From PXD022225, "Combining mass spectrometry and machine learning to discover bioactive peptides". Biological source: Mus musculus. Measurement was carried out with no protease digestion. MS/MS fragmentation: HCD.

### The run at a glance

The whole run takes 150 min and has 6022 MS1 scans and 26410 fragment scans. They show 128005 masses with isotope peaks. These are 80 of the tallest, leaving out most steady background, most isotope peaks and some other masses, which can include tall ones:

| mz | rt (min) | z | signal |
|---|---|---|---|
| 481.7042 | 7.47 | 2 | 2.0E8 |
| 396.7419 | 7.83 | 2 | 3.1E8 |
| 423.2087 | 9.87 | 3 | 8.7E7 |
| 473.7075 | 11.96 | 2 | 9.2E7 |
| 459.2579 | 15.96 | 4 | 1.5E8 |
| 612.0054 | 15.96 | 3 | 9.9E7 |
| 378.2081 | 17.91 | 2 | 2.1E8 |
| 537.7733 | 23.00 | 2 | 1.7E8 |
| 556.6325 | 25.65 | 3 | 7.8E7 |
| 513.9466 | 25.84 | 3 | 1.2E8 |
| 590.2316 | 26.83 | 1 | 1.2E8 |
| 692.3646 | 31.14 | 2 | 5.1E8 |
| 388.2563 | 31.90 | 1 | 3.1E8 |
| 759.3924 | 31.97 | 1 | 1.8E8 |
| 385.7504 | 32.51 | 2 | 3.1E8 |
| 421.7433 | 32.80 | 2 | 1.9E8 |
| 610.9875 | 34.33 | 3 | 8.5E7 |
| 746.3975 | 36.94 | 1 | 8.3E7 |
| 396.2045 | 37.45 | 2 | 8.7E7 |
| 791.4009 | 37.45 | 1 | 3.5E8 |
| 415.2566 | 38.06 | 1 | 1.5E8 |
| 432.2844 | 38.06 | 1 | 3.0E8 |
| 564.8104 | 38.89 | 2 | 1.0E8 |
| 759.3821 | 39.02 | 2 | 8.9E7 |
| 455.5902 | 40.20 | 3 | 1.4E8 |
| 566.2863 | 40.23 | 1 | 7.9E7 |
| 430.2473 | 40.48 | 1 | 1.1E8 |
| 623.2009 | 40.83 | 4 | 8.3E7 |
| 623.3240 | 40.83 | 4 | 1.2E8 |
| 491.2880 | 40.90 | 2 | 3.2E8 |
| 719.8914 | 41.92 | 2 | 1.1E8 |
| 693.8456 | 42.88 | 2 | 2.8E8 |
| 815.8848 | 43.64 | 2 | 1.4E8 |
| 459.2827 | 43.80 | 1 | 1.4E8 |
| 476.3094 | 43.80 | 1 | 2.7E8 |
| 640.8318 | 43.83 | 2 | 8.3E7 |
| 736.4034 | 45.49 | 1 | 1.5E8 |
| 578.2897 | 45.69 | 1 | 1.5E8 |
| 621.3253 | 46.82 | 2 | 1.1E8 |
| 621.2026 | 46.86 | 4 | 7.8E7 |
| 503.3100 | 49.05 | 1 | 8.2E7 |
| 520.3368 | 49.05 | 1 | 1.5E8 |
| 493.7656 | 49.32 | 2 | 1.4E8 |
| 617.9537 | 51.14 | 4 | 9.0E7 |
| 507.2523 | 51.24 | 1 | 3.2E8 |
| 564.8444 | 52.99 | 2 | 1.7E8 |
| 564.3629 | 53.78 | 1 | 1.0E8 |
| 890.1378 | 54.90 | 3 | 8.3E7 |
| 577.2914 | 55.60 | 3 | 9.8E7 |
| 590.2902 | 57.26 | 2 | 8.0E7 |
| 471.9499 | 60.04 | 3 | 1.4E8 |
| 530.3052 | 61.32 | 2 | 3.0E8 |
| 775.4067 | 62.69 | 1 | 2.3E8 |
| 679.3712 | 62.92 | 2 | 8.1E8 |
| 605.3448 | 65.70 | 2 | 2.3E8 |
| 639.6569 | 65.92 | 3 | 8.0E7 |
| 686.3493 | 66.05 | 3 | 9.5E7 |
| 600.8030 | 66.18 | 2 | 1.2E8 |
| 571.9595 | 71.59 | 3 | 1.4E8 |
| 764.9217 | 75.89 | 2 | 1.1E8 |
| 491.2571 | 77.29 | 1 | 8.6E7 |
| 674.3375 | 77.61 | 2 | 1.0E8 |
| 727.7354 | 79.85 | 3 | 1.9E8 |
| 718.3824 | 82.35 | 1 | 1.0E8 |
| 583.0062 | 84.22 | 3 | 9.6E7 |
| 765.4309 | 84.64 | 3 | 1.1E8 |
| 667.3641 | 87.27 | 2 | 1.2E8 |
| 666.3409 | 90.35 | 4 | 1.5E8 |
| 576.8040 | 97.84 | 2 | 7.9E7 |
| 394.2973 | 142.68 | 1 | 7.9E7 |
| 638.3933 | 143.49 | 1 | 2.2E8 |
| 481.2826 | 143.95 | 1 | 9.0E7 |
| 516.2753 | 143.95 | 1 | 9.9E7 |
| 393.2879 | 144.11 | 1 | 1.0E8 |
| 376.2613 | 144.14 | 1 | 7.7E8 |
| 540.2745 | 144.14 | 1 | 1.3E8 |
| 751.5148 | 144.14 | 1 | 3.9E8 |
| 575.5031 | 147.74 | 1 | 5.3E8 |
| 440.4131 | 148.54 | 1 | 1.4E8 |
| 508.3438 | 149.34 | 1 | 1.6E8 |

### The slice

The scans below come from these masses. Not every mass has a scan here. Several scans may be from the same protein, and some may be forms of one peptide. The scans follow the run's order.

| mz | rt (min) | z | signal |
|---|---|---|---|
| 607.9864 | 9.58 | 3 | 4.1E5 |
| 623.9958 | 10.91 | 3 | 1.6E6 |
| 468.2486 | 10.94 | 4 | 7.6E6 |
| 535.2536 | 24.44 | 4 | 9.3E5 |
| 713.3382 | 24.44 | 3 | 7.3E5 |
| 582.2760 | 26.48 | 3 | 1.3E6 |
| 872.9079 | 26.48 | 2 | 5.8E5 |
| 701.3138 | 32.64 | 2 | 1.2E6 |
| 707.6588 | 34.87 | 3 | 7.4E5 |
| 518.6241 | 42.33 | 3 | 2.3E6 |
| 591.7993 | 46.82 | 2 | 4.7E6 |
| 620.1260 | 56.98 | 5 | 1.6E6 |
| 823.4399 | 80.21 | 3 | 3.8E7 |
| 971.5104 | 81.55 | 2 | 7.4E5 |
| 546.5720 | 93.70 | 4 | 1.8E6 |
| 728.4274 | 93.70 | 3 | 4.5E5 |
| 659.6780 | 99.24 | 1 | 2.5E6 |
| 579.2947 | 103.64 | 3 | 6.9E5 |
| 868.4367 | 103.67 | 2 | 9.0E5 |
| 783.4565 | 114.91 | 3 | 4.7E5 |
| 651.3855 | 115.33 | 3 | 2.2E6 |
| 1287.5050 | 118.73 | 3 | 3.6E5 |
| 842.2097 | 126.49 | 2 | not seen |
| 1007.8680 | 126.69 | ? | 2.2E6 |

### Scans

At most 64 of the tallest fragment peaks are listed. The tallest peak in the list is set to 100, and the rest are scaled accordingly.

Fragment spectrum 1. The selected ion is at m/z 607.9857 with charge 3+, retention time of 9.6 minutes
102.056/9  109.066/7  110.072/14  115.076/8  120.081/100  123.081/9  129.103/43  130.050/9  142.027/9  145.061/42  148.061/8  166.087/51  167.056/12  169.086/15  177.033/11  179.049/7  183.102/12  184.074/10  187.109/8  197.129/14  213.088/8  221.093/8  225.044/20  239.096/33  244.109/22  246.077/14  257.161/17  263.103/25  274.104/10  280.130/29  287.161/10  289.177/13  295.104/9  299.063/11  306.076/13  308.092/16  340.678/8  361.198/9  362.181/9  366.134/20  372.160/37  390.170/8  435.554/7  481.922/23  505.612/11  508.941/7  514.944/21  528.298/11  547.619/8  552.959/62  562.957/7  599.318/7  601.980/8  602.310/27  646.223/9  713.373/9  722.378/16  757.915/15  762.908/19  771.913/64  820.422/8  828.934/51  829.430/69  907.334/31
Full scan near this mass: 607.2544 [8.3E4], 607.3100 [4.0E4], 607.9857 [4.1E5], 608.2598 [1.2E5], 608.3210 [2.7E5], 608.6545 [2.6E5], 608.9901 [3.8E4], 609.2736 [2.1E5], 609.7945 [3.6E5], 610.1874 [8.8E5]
Interpreted peaks:
mz,ion
166.087,y1
280.130,y2
340.678,b5++
722.378,b12++
771.913,b13++
828.934,b14++
263.103,y2-NH3
528.298,b8-H2O++
713.373,b12-H2O++
762.908,b13-H2O++
820.422,b14-NH3++
601.980,precursor-H2O+++
602.310,precursor-NH3+++
274.104,int DAS
102.056,imm(E)
110.072,imm(H)
120.081,imm(F)
829.430,b14++ M+1
ID: REEHKKKHPDASVNF
Certainty: 0.90
Not ruled out: none in contention
Protein: High mobility group protein B1 (Hmgb1, P63158)

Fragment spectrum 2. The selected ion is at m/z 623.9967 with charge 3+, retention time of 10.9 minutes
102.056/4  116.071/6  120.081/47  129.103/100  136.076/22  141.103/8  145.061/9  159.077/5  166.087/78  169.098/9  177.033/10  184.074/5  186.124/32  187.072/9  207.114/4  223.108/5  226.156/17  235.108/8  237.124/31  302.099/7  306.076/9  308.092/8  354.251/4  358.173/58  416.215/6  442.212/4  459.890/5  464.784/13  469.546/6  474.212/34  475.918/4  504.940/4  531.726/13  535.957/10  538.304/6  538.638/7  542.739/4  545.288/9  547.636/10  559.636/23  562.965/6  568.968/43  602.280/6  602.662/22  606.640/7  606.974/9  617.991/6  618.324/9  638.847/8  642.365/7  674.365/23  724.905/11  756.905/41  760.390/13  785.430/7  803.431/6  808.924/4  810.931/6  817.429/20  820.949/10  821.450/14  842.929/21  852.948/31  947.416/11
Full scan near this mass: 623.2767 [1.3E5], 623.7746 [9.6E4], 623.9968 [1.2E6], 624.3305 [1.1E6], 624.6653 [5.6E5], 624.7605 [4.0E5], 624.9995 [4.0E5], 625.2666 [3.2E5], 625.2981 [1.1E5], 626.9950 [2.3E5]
Interpreted peaks:
mz,ion
166.087,y1
237.124,y2
756.905,y13++
842.929,y15++
186.124,b2
358.173,b4
817.429,b15++
852.948,b16++
724.905,y13-CH4SO++
810.931,y15-CH4SO++
169.098,b2-NH3
808.924,b15-NH3++
602.662,precursor-CH4SO+++
617.991,precursor-H2O+++
618.324,precursor-NH3+++
207.114,int YA-CO
226.156,int PK
235.108,int YA
354.251,int PKK
120.081,imm(F)
136.076,imm(Y)
ID: GKGDPKKPRGKM(ox)SSYAF
Certainty: 0.90
Not ruled out: none in contention
Protein: High mobility group protein B1 (Hmgb1, P63158)
Another precursor seems to contribute: ADDPTM(ox)GEGPDK, charge 2, m/z 624.76; its peaks: b2 187.072, b3 302.099, y4 416.215, y6 602.280, y9 947.416

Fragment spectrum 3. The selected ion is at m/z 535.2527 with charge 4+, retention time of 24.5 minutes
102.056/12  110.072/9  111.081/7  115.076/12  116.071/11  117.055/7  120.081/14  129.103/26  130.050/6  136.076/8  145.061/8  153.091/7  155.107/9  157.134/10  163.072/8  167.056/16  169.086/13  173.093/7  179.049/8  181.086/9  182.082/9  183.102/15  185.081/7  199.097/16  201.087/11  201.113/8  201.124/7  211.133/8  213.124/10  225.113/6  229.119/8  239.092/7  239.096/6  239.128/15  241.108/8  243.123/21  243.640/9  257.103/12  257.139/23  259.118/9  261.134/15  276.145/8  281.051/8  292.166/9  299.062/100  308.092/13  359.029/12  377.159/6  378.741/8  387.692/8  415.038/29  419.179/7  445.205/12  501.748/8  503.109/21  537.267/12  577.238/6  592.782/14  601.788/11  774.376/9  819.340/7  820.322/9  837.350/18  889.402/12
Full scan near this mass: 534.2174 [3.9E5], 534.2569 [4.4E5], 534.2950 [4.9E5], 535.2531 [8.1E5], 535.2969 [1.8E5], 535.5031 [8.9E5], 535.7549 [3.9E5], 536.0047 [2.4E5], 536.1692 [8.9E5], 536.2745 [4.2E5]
Interpreted peaks:
mz,ion
163.072,y2
774.376,y8
387.692,y8++
889.402,y9
445.205,y9++
501.748,y10++
537.267,y11++
601.788,y12++
837.350,b8
419.179,b8++
145.061,y2-H2O
173.093,y4-NH3++
592.782,y12-H2O++
377.159,b3-NH3
577.238,b5-NH3
819.340,b8-H2O
820.322,b8-NH3
102.056,imm(E)
110.072,imm(H)
ID: QQHAEADGVEALDSTSHAKSG
Certainty: 0.90
Not ruled out: none in contention
Protein: Sortilin (Sort1, Q6PHU5)

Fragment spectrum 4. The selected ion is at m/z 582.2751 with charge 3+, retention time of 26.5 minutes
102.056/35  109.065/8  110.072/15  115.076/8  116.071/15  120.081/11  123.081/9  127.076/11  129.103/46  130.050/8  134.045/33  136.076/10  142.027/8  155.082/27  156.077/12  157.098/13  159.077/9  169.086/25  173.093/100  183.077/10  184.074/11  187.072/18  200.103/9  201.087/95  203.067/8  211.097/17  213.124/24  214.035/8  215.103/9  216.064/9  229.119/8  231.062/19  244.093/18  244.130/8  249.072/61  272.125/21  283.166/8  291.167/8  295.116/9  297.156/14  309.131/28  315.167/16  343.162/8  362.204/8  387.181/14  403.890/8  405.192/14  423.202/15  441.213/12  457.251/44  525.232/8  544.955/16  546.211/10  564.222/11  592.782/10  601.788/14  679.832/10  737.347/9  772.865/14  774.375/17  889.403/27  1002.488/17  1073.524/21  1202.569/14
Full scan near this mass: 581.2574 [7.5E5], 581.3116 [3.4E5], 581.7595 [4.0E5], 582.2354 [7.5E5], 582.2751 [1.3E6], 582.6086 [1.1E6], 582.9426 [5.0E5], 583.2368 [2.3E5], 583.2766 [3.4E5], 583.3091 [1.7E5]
Compared with scan 3, the neutral mass is about 393.18 Da lighter. The peaks in common include scan 3's y8, y9 and y12++.
Interpreted peaks:
mz,ion
291.167,y3
362.204,y4
774.375,y8
889.403,y9
1002.488,y10
1073.524,y11
1202.569,y12
601.788,y12++
679.832,y14++
737.347,y15++
772.865,y16++
201.087,b2
272.125,b3
592.782,y12-H2O++
183.077,b2-H2O
525.232,b6-H2O
173.093,a2
244.130,a3
244.093,int ADG
343.162,int ADGV
102.056,imm(E)
110.072,imm(H)
ID: AEADGVEALDSTSHAKSG
Certainty: 0.99
Not ruled out: none in contention
Protein: Sortilin (Sort1, Q6PHU5)

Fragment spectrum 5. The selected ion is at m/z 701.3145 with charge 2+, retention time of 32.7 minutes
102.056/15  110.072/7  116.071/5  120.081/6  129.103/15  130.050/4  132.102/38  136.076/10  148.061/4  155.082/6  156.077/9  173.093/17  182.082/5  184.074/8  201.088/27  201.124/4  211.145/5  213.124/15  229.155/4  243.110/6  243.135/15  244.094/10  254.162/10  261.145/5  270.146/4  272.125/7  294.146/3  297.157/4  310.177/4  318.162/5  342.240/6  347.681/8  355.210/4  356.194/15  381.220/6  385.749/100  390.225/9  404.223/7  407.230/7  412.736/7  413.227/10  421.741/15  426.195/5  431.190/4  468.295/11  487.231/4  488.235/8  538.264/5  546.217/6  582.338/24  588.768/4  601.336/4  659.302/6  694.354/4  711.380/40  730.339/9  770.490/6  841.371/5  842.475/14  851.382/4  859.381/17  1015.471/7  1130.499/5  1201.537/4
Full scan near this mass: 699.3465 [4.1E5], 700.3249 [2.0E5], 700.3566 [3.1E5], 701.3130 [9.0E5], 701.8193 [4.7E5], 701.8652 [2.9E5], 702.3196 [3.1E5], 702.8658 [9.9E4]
Relative to scan 4, this peptide measures about 343.19 Da lighter. Shared peaks include that scan's b2 and b3. Moved by the same mass: that scan's y8 to 431.190 (y4 here), y9 to 546.217 (y5 here), y10 to 659.302 (y6 here), y11 to 730.339 (y7 here), y12 to 859.381 (y8 here).
Interpreted peaks:
mz,ion
156.077,y1
243.110,y2
431.190,y4
546.217,y5
659.302,y6
730.339,y7
859.381,y8
1015.471,y10
1130.499,y11
1201.537,y12
201.088,b2
272.125,b3
841.371,y8-H2O
173.093,a2
244.094,int ADG
102.056,imm(E)
110.072,imm(H)
ID: AEADGVEALDSTSH
Certainty: 0.99
Not ruled out: none in contention
Protein: Sortilin (Sort1, Q6PHU5)

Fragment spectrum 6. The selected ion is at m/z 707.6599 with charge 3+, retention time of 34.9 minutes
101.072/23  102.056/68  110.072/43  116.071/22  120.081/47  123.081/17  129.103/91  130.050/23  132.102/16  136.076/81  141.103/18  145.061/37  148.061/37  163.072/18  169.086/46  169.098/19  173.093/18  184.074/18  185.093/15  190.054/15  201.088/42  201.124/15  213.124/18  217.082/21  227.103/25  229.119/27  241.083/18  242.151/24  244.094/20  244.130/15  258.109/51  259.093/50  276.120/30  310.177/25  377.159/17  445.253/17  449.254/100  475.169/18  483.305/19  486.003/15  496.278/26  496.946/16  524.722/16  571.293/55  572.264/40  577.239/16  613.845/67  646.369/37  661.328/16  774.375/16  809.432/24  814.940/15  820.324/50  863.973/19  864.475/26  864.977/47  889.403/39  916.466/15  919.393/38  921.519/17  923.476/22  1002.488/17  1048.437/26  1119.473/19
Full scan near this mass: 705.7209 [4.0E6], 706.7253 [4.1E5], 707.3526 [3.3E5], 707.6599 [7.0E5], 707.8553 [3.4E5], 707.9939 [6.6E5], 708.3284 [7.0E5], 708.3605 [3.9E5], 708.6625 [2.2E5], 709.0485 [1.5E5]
Against scan 3, this peptide measures about 17.02 Da lighter. Recurring here: that scan's y2, y8 and y9. Moved by the same mass: that scan's b8 to 820.324.
Interpreted peaks:
mz,ion
163.072,y2
774.375,y8
889.403,y9
1002.488,y10
377.159,b3
577.239,b5
820.324,b8
919.393,b9
1048.437,b10
524.722,b10++
1119.473,b11
145.061,y2-H2O
173.093,y4-NH3++
101.072,imm(Q)
102.056,imm(E)
110.072,imm(H)
ID: (pyro)-QQHAEADGVEALDSTSHAKSG
Certainty: 0.90
Not ruled out: none in contention
Protein: Sortilin (Sort1, Q6PHU5)

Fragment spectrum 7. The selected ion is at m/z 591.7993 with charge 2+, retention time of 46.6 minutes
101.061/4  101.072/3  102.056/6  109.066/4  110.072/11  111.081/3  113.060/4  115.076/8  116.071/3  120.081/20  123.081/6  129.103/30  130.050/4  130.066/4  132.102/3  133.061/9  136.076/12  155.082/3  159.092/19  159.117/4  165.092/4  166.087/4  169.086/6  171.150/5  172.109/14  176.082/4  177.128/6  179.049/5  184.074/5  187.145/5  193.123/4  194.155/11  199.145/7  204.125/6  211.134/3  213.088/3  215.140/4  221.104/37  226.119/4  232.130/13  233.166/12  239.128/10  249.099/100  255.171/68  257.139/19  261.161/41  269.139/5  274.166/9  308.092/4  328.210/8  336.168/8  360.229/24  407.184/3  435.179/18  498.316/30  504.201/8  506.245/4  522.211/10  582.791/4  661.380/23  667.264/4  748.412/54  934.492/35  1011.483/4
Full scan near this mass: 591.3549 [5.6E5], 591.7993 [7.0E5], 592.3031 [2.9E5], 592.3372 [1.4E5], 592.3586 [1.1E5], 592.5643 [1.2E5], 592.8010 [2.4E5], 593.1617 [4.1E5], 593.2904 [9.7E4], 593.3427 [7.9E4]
Interpreted peaks: -
ID: none found

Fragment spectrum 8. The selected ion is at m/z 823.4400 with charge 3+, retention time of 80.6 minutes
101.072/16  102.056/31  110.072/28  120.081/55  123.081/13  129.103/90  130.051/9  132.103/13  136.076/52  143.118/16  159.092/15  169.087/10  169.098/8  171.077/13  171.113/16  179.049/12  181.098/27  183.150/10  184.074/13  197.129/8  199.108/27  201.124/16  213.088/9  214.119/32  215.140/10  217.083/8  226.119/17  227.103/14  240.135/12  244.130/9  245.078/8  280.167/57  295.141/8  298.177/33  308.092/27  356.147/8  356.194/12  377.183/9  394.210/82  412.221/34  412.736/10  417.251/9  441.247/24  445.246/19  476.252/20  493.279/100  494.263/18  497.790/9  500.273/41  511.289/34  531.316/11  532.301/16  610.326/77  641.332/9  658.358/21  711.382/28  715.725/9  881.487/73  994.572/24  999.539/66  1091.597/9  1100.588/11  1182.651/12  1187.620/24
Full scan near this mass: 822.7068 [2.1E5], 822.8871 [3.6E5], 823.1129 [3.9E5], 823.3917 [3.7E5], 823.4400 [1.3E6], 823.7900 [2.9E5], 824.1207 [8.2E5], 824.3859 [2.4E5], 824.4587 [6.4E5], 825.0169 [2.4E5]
Interpreted peaks:
mz,ion
711.382,y6
356.194,y6++
412.736,y7++
881.487,y8
441.247,y8++
994.572,y9
497.790,y9++
658.358,y12++
532.301,y10-H2O++
226.119,int PGA
280.167,int PSL-H2O
298.177,int PSL
101.072,imm(Q)
110.072,imm(H)
ID: MPAHSPGALPPPHPSLGLTPQKTH
Certainty: 0.90
Not ruled out: none in contention
Protein: Transcription factor Sp5 (Sp5, Q9JHX2)

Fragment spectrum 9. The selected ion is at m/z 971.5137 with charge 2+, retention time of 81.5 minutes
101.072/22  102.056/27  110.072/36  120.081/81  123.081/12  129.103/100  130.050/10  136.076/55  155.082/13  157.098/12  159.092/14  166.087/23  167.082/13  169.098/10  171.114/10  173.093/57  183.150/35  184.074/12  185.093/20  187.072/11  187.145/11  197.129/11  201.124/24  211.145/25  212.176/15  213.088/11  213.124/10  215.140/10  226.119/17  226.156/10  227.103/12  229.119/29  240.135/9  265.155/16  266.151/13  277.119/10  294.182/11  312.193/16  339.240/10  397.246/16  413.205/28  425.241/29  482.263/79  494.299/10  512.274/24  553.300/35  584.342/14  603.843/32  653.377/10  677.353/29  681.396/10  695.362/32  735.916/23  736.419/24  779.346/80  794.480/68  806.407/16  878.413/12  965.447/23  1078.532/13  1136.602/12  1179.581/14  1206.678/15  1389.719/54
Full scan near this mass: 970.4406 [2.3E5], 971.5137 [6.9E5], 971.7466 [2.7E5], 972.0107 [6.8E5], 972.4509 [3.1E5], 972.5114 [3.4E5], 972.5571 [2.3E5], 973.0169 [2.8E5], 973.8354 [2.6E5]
Interpreted peaks:
mz,ion
779.346,y7
878.413,y8
965.447,y9
1078.532,y10
1179.581,y11
1389.719,y13
695.362,y13++
425.241,b4
482.263,b5
553.300,b6
397.246,a4
226.119,int GAP
294.182,int PLT-H2O
312.193,int PLT
101.072,imm(Q)
110.072,imm(H)
ID: (pyro)-QSLLGAPLTLSVPSSHHQS
Certainty: 0.90
Not ruled out: none in contention
Protein: Dyslexia-associated protein KIAA0319-like protein (Kiaa0319l, Q8K135)

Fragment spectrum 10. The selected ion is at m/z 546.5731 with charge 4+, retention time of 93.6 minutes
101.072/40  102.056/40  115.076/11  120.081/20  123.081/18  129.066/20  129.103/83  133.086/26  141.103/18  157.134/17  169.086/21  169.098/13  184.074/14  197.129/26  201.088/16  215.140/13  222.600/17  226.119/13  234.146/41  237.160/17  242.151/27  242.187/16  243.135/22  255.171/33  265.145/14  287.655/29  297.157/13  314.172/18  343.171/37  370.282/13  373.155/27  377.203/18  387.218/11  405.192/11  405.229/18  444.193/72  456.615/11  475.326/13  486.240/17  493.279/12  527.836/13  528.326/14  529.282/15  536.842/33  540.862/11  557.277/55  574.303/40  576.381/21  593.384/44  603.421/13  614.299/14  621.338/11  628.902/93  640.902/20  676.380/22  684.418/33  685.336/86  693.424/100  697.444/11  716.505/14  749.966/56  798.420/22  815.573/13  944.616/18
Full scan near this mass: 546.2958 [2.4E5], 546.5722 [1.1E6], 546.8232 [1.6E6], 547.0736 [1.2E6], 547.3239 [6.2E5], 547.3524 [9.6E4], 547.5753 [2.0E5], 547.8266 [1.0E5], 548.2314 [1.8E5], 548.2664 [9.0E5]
Interpreted peaks:
mz,ion
234.146,y2
475.326,y4
603.421,y5
716.505,y6
815.573,y7
944.616,y8
536.842,y9++
593.384,y10++
628.902,y11++
693.424,y12++
749.966,y13++
169.098,b2
226.119,b3
297.157,b4
444.193,b5
557.277,b6
685.336,b7
798.420,b8
527.836,y9-H2O++
528.326,y9-NH3++
684.418,y12-H2O++
493.279,b6-CH4SO
621.338,b7-CH4SO
141.103,a2
529.282,a6
129.066,int GA
201.088,int EA
215.140,int IE-CO
242.151,int LQ
242.187,int LK
243.135,int IE
314.172,int IEA
370.282,int LKK
373.155,int PGAM(ox)
486.240,int PGAM(ox)L
614.299,int PGAM(ox)LQ
101.072,imm(Q)
102.056,imm(E)
ID: APGAM(ox)LQIEALQEVLKKLKS
Certainty: 0.99
Not ruled out: none in contention
Protein: Cocaine- and amphetamine-regulated transcript protein (Cartpt, P56388)

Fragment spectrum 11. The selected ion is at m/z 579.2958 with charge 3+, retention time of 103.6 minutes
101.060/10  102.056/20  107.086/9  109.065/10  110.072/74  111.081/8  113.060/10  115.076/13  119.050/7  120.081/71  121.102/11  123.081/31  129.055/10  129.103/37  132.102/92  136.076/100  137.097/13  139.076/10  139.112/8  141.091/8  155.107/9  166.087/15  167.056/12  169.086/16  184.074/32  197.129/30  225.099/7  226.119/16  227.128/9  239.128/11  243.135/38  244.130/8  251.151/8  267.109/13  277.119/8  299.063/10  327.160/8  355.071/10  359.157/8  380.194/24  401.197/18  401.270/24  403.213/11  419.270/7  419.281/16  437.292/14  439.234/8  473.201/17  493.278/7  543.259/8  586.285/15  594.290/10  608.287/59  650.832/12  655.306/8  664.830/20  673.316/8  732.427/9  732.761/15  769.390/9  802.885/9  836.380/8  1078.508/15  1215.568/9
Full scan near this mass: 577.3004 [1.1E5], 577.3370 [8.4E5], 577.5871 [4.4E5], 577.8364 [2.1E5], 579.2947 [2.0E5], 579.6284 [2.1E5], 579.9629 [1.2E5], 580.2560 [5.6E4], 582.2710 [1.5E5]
Interpreted peaks:
mz,ion
132.102,y1
244.130,b2
359.157,b3
473.201,b4
586.285,b5
673.316,b6
836.380,b7
1078.508,b9
1215.568,b10
608.287,b10++
664.830,b11++
802.885,b13++
243.135,y2-H2O
769.390,y6-H2O
226.119,b2-H2O
655.306,b6-H2O
251.151,int HI
267.109,int EH
277.119,int FE
380.194,int IEH
493.278,int IEHI
543.259,int YIEH
102.056,imm(E)
110.072,imm(H)
120.081,imm(F)
136.076,imm(Y)
ID: DKDNLSYIEHIFEI
Certainty: 0.99
Not ruled out: none in contention
Protein: Astrocytic phosphoprotein PEA-15 (Pea15, Q62048)

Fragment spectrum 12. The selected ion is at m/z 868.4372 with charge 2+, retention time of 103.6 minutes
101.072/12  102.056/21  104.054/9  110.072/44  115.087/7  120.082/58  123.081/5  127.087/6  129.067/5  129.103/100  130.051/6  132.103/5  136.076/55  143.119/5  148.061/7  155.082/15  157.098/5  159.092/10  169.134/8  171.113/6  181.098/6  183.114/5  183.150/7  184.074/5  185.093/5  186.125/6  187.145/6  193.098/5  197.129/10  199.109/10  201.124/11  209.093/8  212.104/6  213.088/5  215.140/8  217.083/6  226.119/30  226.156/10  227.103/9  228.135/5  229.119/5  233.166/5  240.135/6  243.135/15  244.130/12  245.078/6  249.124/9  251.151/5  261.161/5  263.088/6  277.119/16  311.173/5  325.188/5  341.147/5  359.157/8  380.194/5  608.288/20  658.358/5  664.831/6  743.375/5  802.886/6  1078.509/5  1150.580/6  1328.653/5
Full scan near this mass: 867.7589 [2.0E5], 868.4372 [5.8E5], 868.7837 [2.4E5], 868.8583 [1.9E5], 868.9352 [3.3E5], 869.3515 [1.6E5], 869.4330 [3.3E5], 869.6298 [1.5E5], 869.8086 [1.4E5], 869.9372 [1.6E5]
Same neutral mass as scan 11, in a different charge state and at about the same time. The peaks in common include that scan's b2, b3, b9, b10++, b11++, b13++ and y1.
Interpreted peaks:
mz,ion
132.103,y1
658.358,y5
1150.580,y9
244.130,b2
359.157,b3
1078.509,b9
608.288,b10++
1328.653,b11
664.831,b11++
802.886,b13++
243.135,y2-H2O
226.119,b2-H2O
227.103,b2-NH3
341.147,b3-H2O
183.114,int LS-H2O
201.124,int LS
228.135,int NL
233.166,int IF-CO
249.124,int FE-CO
251.151,int HI
261.161,int IF
277.119,int FE
380.194,int IEH
102.056,imm(E)
110.072,imm(H)
120.082,imm(F)
136.076,imm(Y)
ID: DKDNLSYIEHIFEI
Certainty: 0.99
Not ruled out: none in contention
Protein: Astrocytic phosphoprotein PEA-15 (Pea15, Q62048)

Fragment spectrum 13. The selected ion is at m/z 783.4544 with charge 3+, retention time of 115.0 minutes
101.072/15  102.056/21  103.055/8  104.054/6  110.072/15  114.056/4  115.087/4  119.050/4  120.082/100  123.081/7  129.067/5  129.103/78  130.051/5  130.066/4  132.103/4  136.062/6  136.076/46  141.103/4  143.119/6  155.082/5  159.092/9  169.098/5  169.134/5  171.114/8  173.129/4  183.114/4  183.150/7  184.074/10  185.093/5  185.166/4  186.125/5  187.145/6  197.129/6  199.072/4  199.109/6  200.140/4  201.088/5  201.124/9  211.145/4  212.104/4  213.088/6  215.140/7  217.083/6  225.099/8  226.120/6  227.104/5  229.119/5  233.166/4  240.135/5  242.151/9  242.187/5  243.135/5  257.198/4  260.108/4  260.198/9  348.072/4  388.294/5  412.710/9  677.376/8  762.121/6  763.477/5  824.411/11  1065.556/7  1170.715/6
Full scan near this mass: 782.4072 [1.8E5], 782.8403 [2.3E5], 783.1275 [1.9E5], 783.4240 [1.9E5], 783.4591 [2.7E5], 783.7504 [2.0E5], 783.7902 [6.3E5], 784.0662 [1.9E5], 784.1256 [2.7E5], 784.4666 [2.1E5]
Interpreted peaks:
mz,ion
132.103,y1
260.198,y2
388.294,y3
1170.715,y10
677.376,b7
824.411,b8
412.710,b8++
1065.556,b10
242.187,y2-H2O
197.129,a2
762.121,precursor-CH4SO+++
101.072,imm(Q)
102.056,imm(E)
104.054,imm(M)
ID: (pyro)-QLRAPGAM(ox)LQIEALQEVLKKL
Certainty: 0.90
Not ruled out: none in contention
Protein: Cocaine- and amphetamine-regulated transcript protein (Cartpt, P56388)

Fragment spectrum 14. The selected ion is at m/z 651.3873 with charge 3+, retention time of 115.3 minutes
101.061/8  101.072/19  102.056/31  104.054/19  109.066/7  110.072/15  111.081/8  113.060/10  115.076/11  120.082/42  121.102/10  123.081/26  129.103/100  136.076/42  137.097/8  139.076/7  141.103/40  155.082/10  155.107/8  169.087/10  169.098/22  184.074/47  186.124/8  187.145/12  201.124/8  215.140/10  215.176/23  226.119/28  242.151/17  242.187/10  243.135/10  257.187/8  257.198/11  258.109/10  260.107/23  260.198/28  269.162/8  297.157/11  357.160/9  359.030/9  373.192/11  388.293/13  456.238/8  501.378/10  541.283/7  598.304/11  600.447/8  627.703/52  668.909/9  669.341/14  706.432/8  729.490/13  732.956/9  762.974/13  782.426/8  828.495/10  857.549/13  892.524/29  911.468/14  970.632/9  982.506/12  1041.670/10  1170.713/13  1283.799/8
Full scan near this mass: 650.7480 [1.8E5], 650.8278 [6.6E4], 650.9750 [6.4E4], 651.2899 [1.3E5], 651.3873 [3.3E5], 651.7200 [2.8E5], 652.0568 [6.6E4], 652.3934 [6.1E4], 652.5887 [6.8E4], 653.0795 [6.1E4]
Compared with scan 10, this peptide measures about 231.12 Da lighter. Shared peaks include scan 10's b2, b3 and b4.
Interpreted peaks:
mz,ion
260.198,y2
388.293,y3
501.378,y4
600.447,y5
729.490,y6
857.549,y7
970.632,y8
1041.670,y9
1170.713,y10
1283.799,y11
706.432,y12++
762.974,y13++
828.495,y14++
892.524,y16++
627.703,y17+++
169.098,b2
226.119,b3
297.157,b4
541.283,b6
669.341,b7
782.426,b8
911.468,b9
982.506,b10
242.187,y2-H2O
141.103,a2
269.162,a4
260.107,int GAM
357.160,int PGAM
373.192,int MLQ
598.304,int PGAMLQ
101.072,imm(Q)
102.056,imm(E)
104.054,imm(M)
ID: APGAMLQIEALQEVLKKL
Certainty: 0.99
Not ruled out: none in contention
Protein: Cocaine- and amphetamine-regulated transcript protein (Cartpt, P56388)

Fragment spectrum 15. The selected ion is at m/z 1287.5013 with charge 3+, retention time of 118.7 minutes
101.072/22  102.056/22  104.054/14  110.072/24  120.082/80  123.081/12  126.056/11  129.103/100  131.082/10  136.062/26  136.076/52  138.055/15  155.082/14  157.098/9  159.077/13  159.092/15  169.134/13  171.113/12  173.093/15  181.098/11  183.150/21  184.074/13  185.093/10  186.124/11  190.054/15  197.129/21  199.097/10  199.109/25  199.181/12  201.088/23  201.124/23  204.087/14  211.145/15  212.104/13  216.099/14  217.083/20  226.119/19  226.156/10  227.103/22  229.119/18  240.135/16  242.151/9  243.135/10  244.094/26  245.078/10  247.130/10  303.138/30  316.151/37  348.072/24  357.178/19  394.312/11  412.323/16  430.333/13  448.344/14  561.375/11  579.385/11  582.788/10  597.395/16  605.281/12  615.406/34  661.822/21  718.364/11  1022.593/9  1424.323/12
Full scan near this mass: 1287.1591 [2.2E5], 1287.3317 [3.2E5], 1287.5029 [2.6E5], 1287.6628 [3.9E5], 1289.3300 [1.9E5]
Interpreted peaks: -
ID: none found

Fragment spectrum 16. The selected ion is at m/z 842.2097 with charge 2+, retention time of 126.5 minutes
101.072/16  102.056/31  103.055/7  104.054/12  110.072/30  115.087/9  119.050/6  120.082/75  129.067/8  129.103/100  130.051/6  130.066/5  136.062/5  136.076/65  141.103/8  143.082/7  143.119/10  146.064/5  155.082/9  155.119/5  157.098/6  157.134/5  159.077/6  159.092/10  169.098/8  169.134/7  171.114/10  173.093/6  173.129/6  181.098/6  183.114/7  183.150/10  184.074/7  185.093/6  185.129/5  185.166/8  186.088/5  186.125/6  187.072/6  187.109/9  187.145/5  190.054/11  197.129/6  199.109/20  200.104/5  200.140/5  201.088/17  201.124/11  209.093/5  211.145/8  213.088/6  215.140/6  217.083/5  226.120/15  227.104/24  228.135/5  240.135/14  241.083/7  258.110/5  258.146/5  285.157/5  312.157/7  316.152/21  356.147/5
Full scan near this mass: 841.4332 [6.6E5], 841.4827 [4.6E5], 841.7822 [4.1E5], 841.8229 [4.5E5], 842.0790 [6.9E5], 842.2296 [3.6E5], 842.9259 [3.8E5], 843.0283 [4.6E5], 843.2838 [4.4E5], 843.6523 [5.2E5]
Interpreted peaks: -
ID: no reliable match

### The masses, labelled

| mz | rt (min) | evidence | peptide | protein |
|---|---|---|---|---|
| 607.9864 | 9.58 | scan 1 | REEHKKKHPDASVNF | Hmgb1 |
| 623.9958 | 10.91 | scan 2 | GKGDPKKPRGKM(ox)SSYAF | Hmgb1 |
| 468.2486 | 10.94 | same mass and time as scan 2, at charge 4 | GKGDPKKPRGKM(ox)SSYAF | Hmgb1 |
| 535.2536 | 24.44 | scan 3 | QQHAEADGVEALDSTSHAKSG | Sort1 |
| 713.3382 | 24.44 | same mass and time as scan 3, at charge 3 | QQHAEADGVEALDSTSHAKSG | Sort1 |
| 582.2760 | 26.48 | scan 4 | AEADGVEALDSTSHAKSG | Sort1 |
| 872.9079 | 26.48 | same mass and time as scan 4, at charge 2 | AEADGVEALDSTSHAKSG | Sort1 |
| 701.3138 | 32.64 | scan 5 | AEADGVEALDSTSH | Sort1 |
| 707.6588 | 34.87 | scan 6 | (pyro)-QQHAEADGVEALDSTSHAKSG | Sort1 |
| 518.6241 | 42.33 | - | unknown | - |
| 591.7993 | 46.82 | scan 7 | unknown | - |
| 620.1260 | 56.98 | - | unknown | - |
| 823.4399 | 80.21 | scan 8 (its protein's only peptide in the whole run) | MPAHSPGALPPPHPSLGLTPQKTH | Sp5 (rests on one peptide) |
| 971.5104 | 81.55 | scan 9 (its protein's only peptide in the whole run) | (pyro)-QSLLGAPLTLSVPSSHHQS | Kiaa0319l (rests on one peptide) |
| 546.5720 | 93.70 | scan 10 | APGAM(ox)LQIEALQEVLKKLKS | Cartpt |
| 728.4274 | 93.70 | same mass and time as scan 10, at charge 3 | APGAM(ox)LQIEALQEVLKKLKS | Cartpt |
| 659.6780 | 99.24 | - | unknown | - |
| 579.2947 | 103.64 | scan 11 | DKDNLSYIEHIFEI | Pea15 |
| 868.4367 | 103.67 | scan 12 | DKDNLSYIEHIFEI | Pea15 |
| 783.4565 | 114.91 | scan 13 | (pyro)-QLRAPGAM(ox)LQIEALQEVLKKL | Cartpt |
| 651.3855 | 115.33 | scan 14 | APGAMLQIEALQEVLKKL | Cartpt |
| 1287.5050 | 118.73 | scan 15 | unknown | - |
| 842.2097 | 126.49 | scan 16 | unknown | - |
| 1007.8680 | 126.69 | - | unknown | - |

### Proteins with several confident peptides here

- Scans 1 and 2: 2 peptides of High mobility group protein B1 (Hmgb1, P63158). These scans cover residues 2-18 and 24-38 of its 215 residues.
- Scans 3, 4, 5 and 6: 3 peptides of Sortilin (Sort1, Q6PHU5). These scans cover residues 794-814 of its 825 residues.
- Scans 10, 13 and 14: 3 peptides of Cocaine- and amphetamine-regulated transcript protein (Cartpt, P56388). These scans cover residues 57-79 of its 129 residues.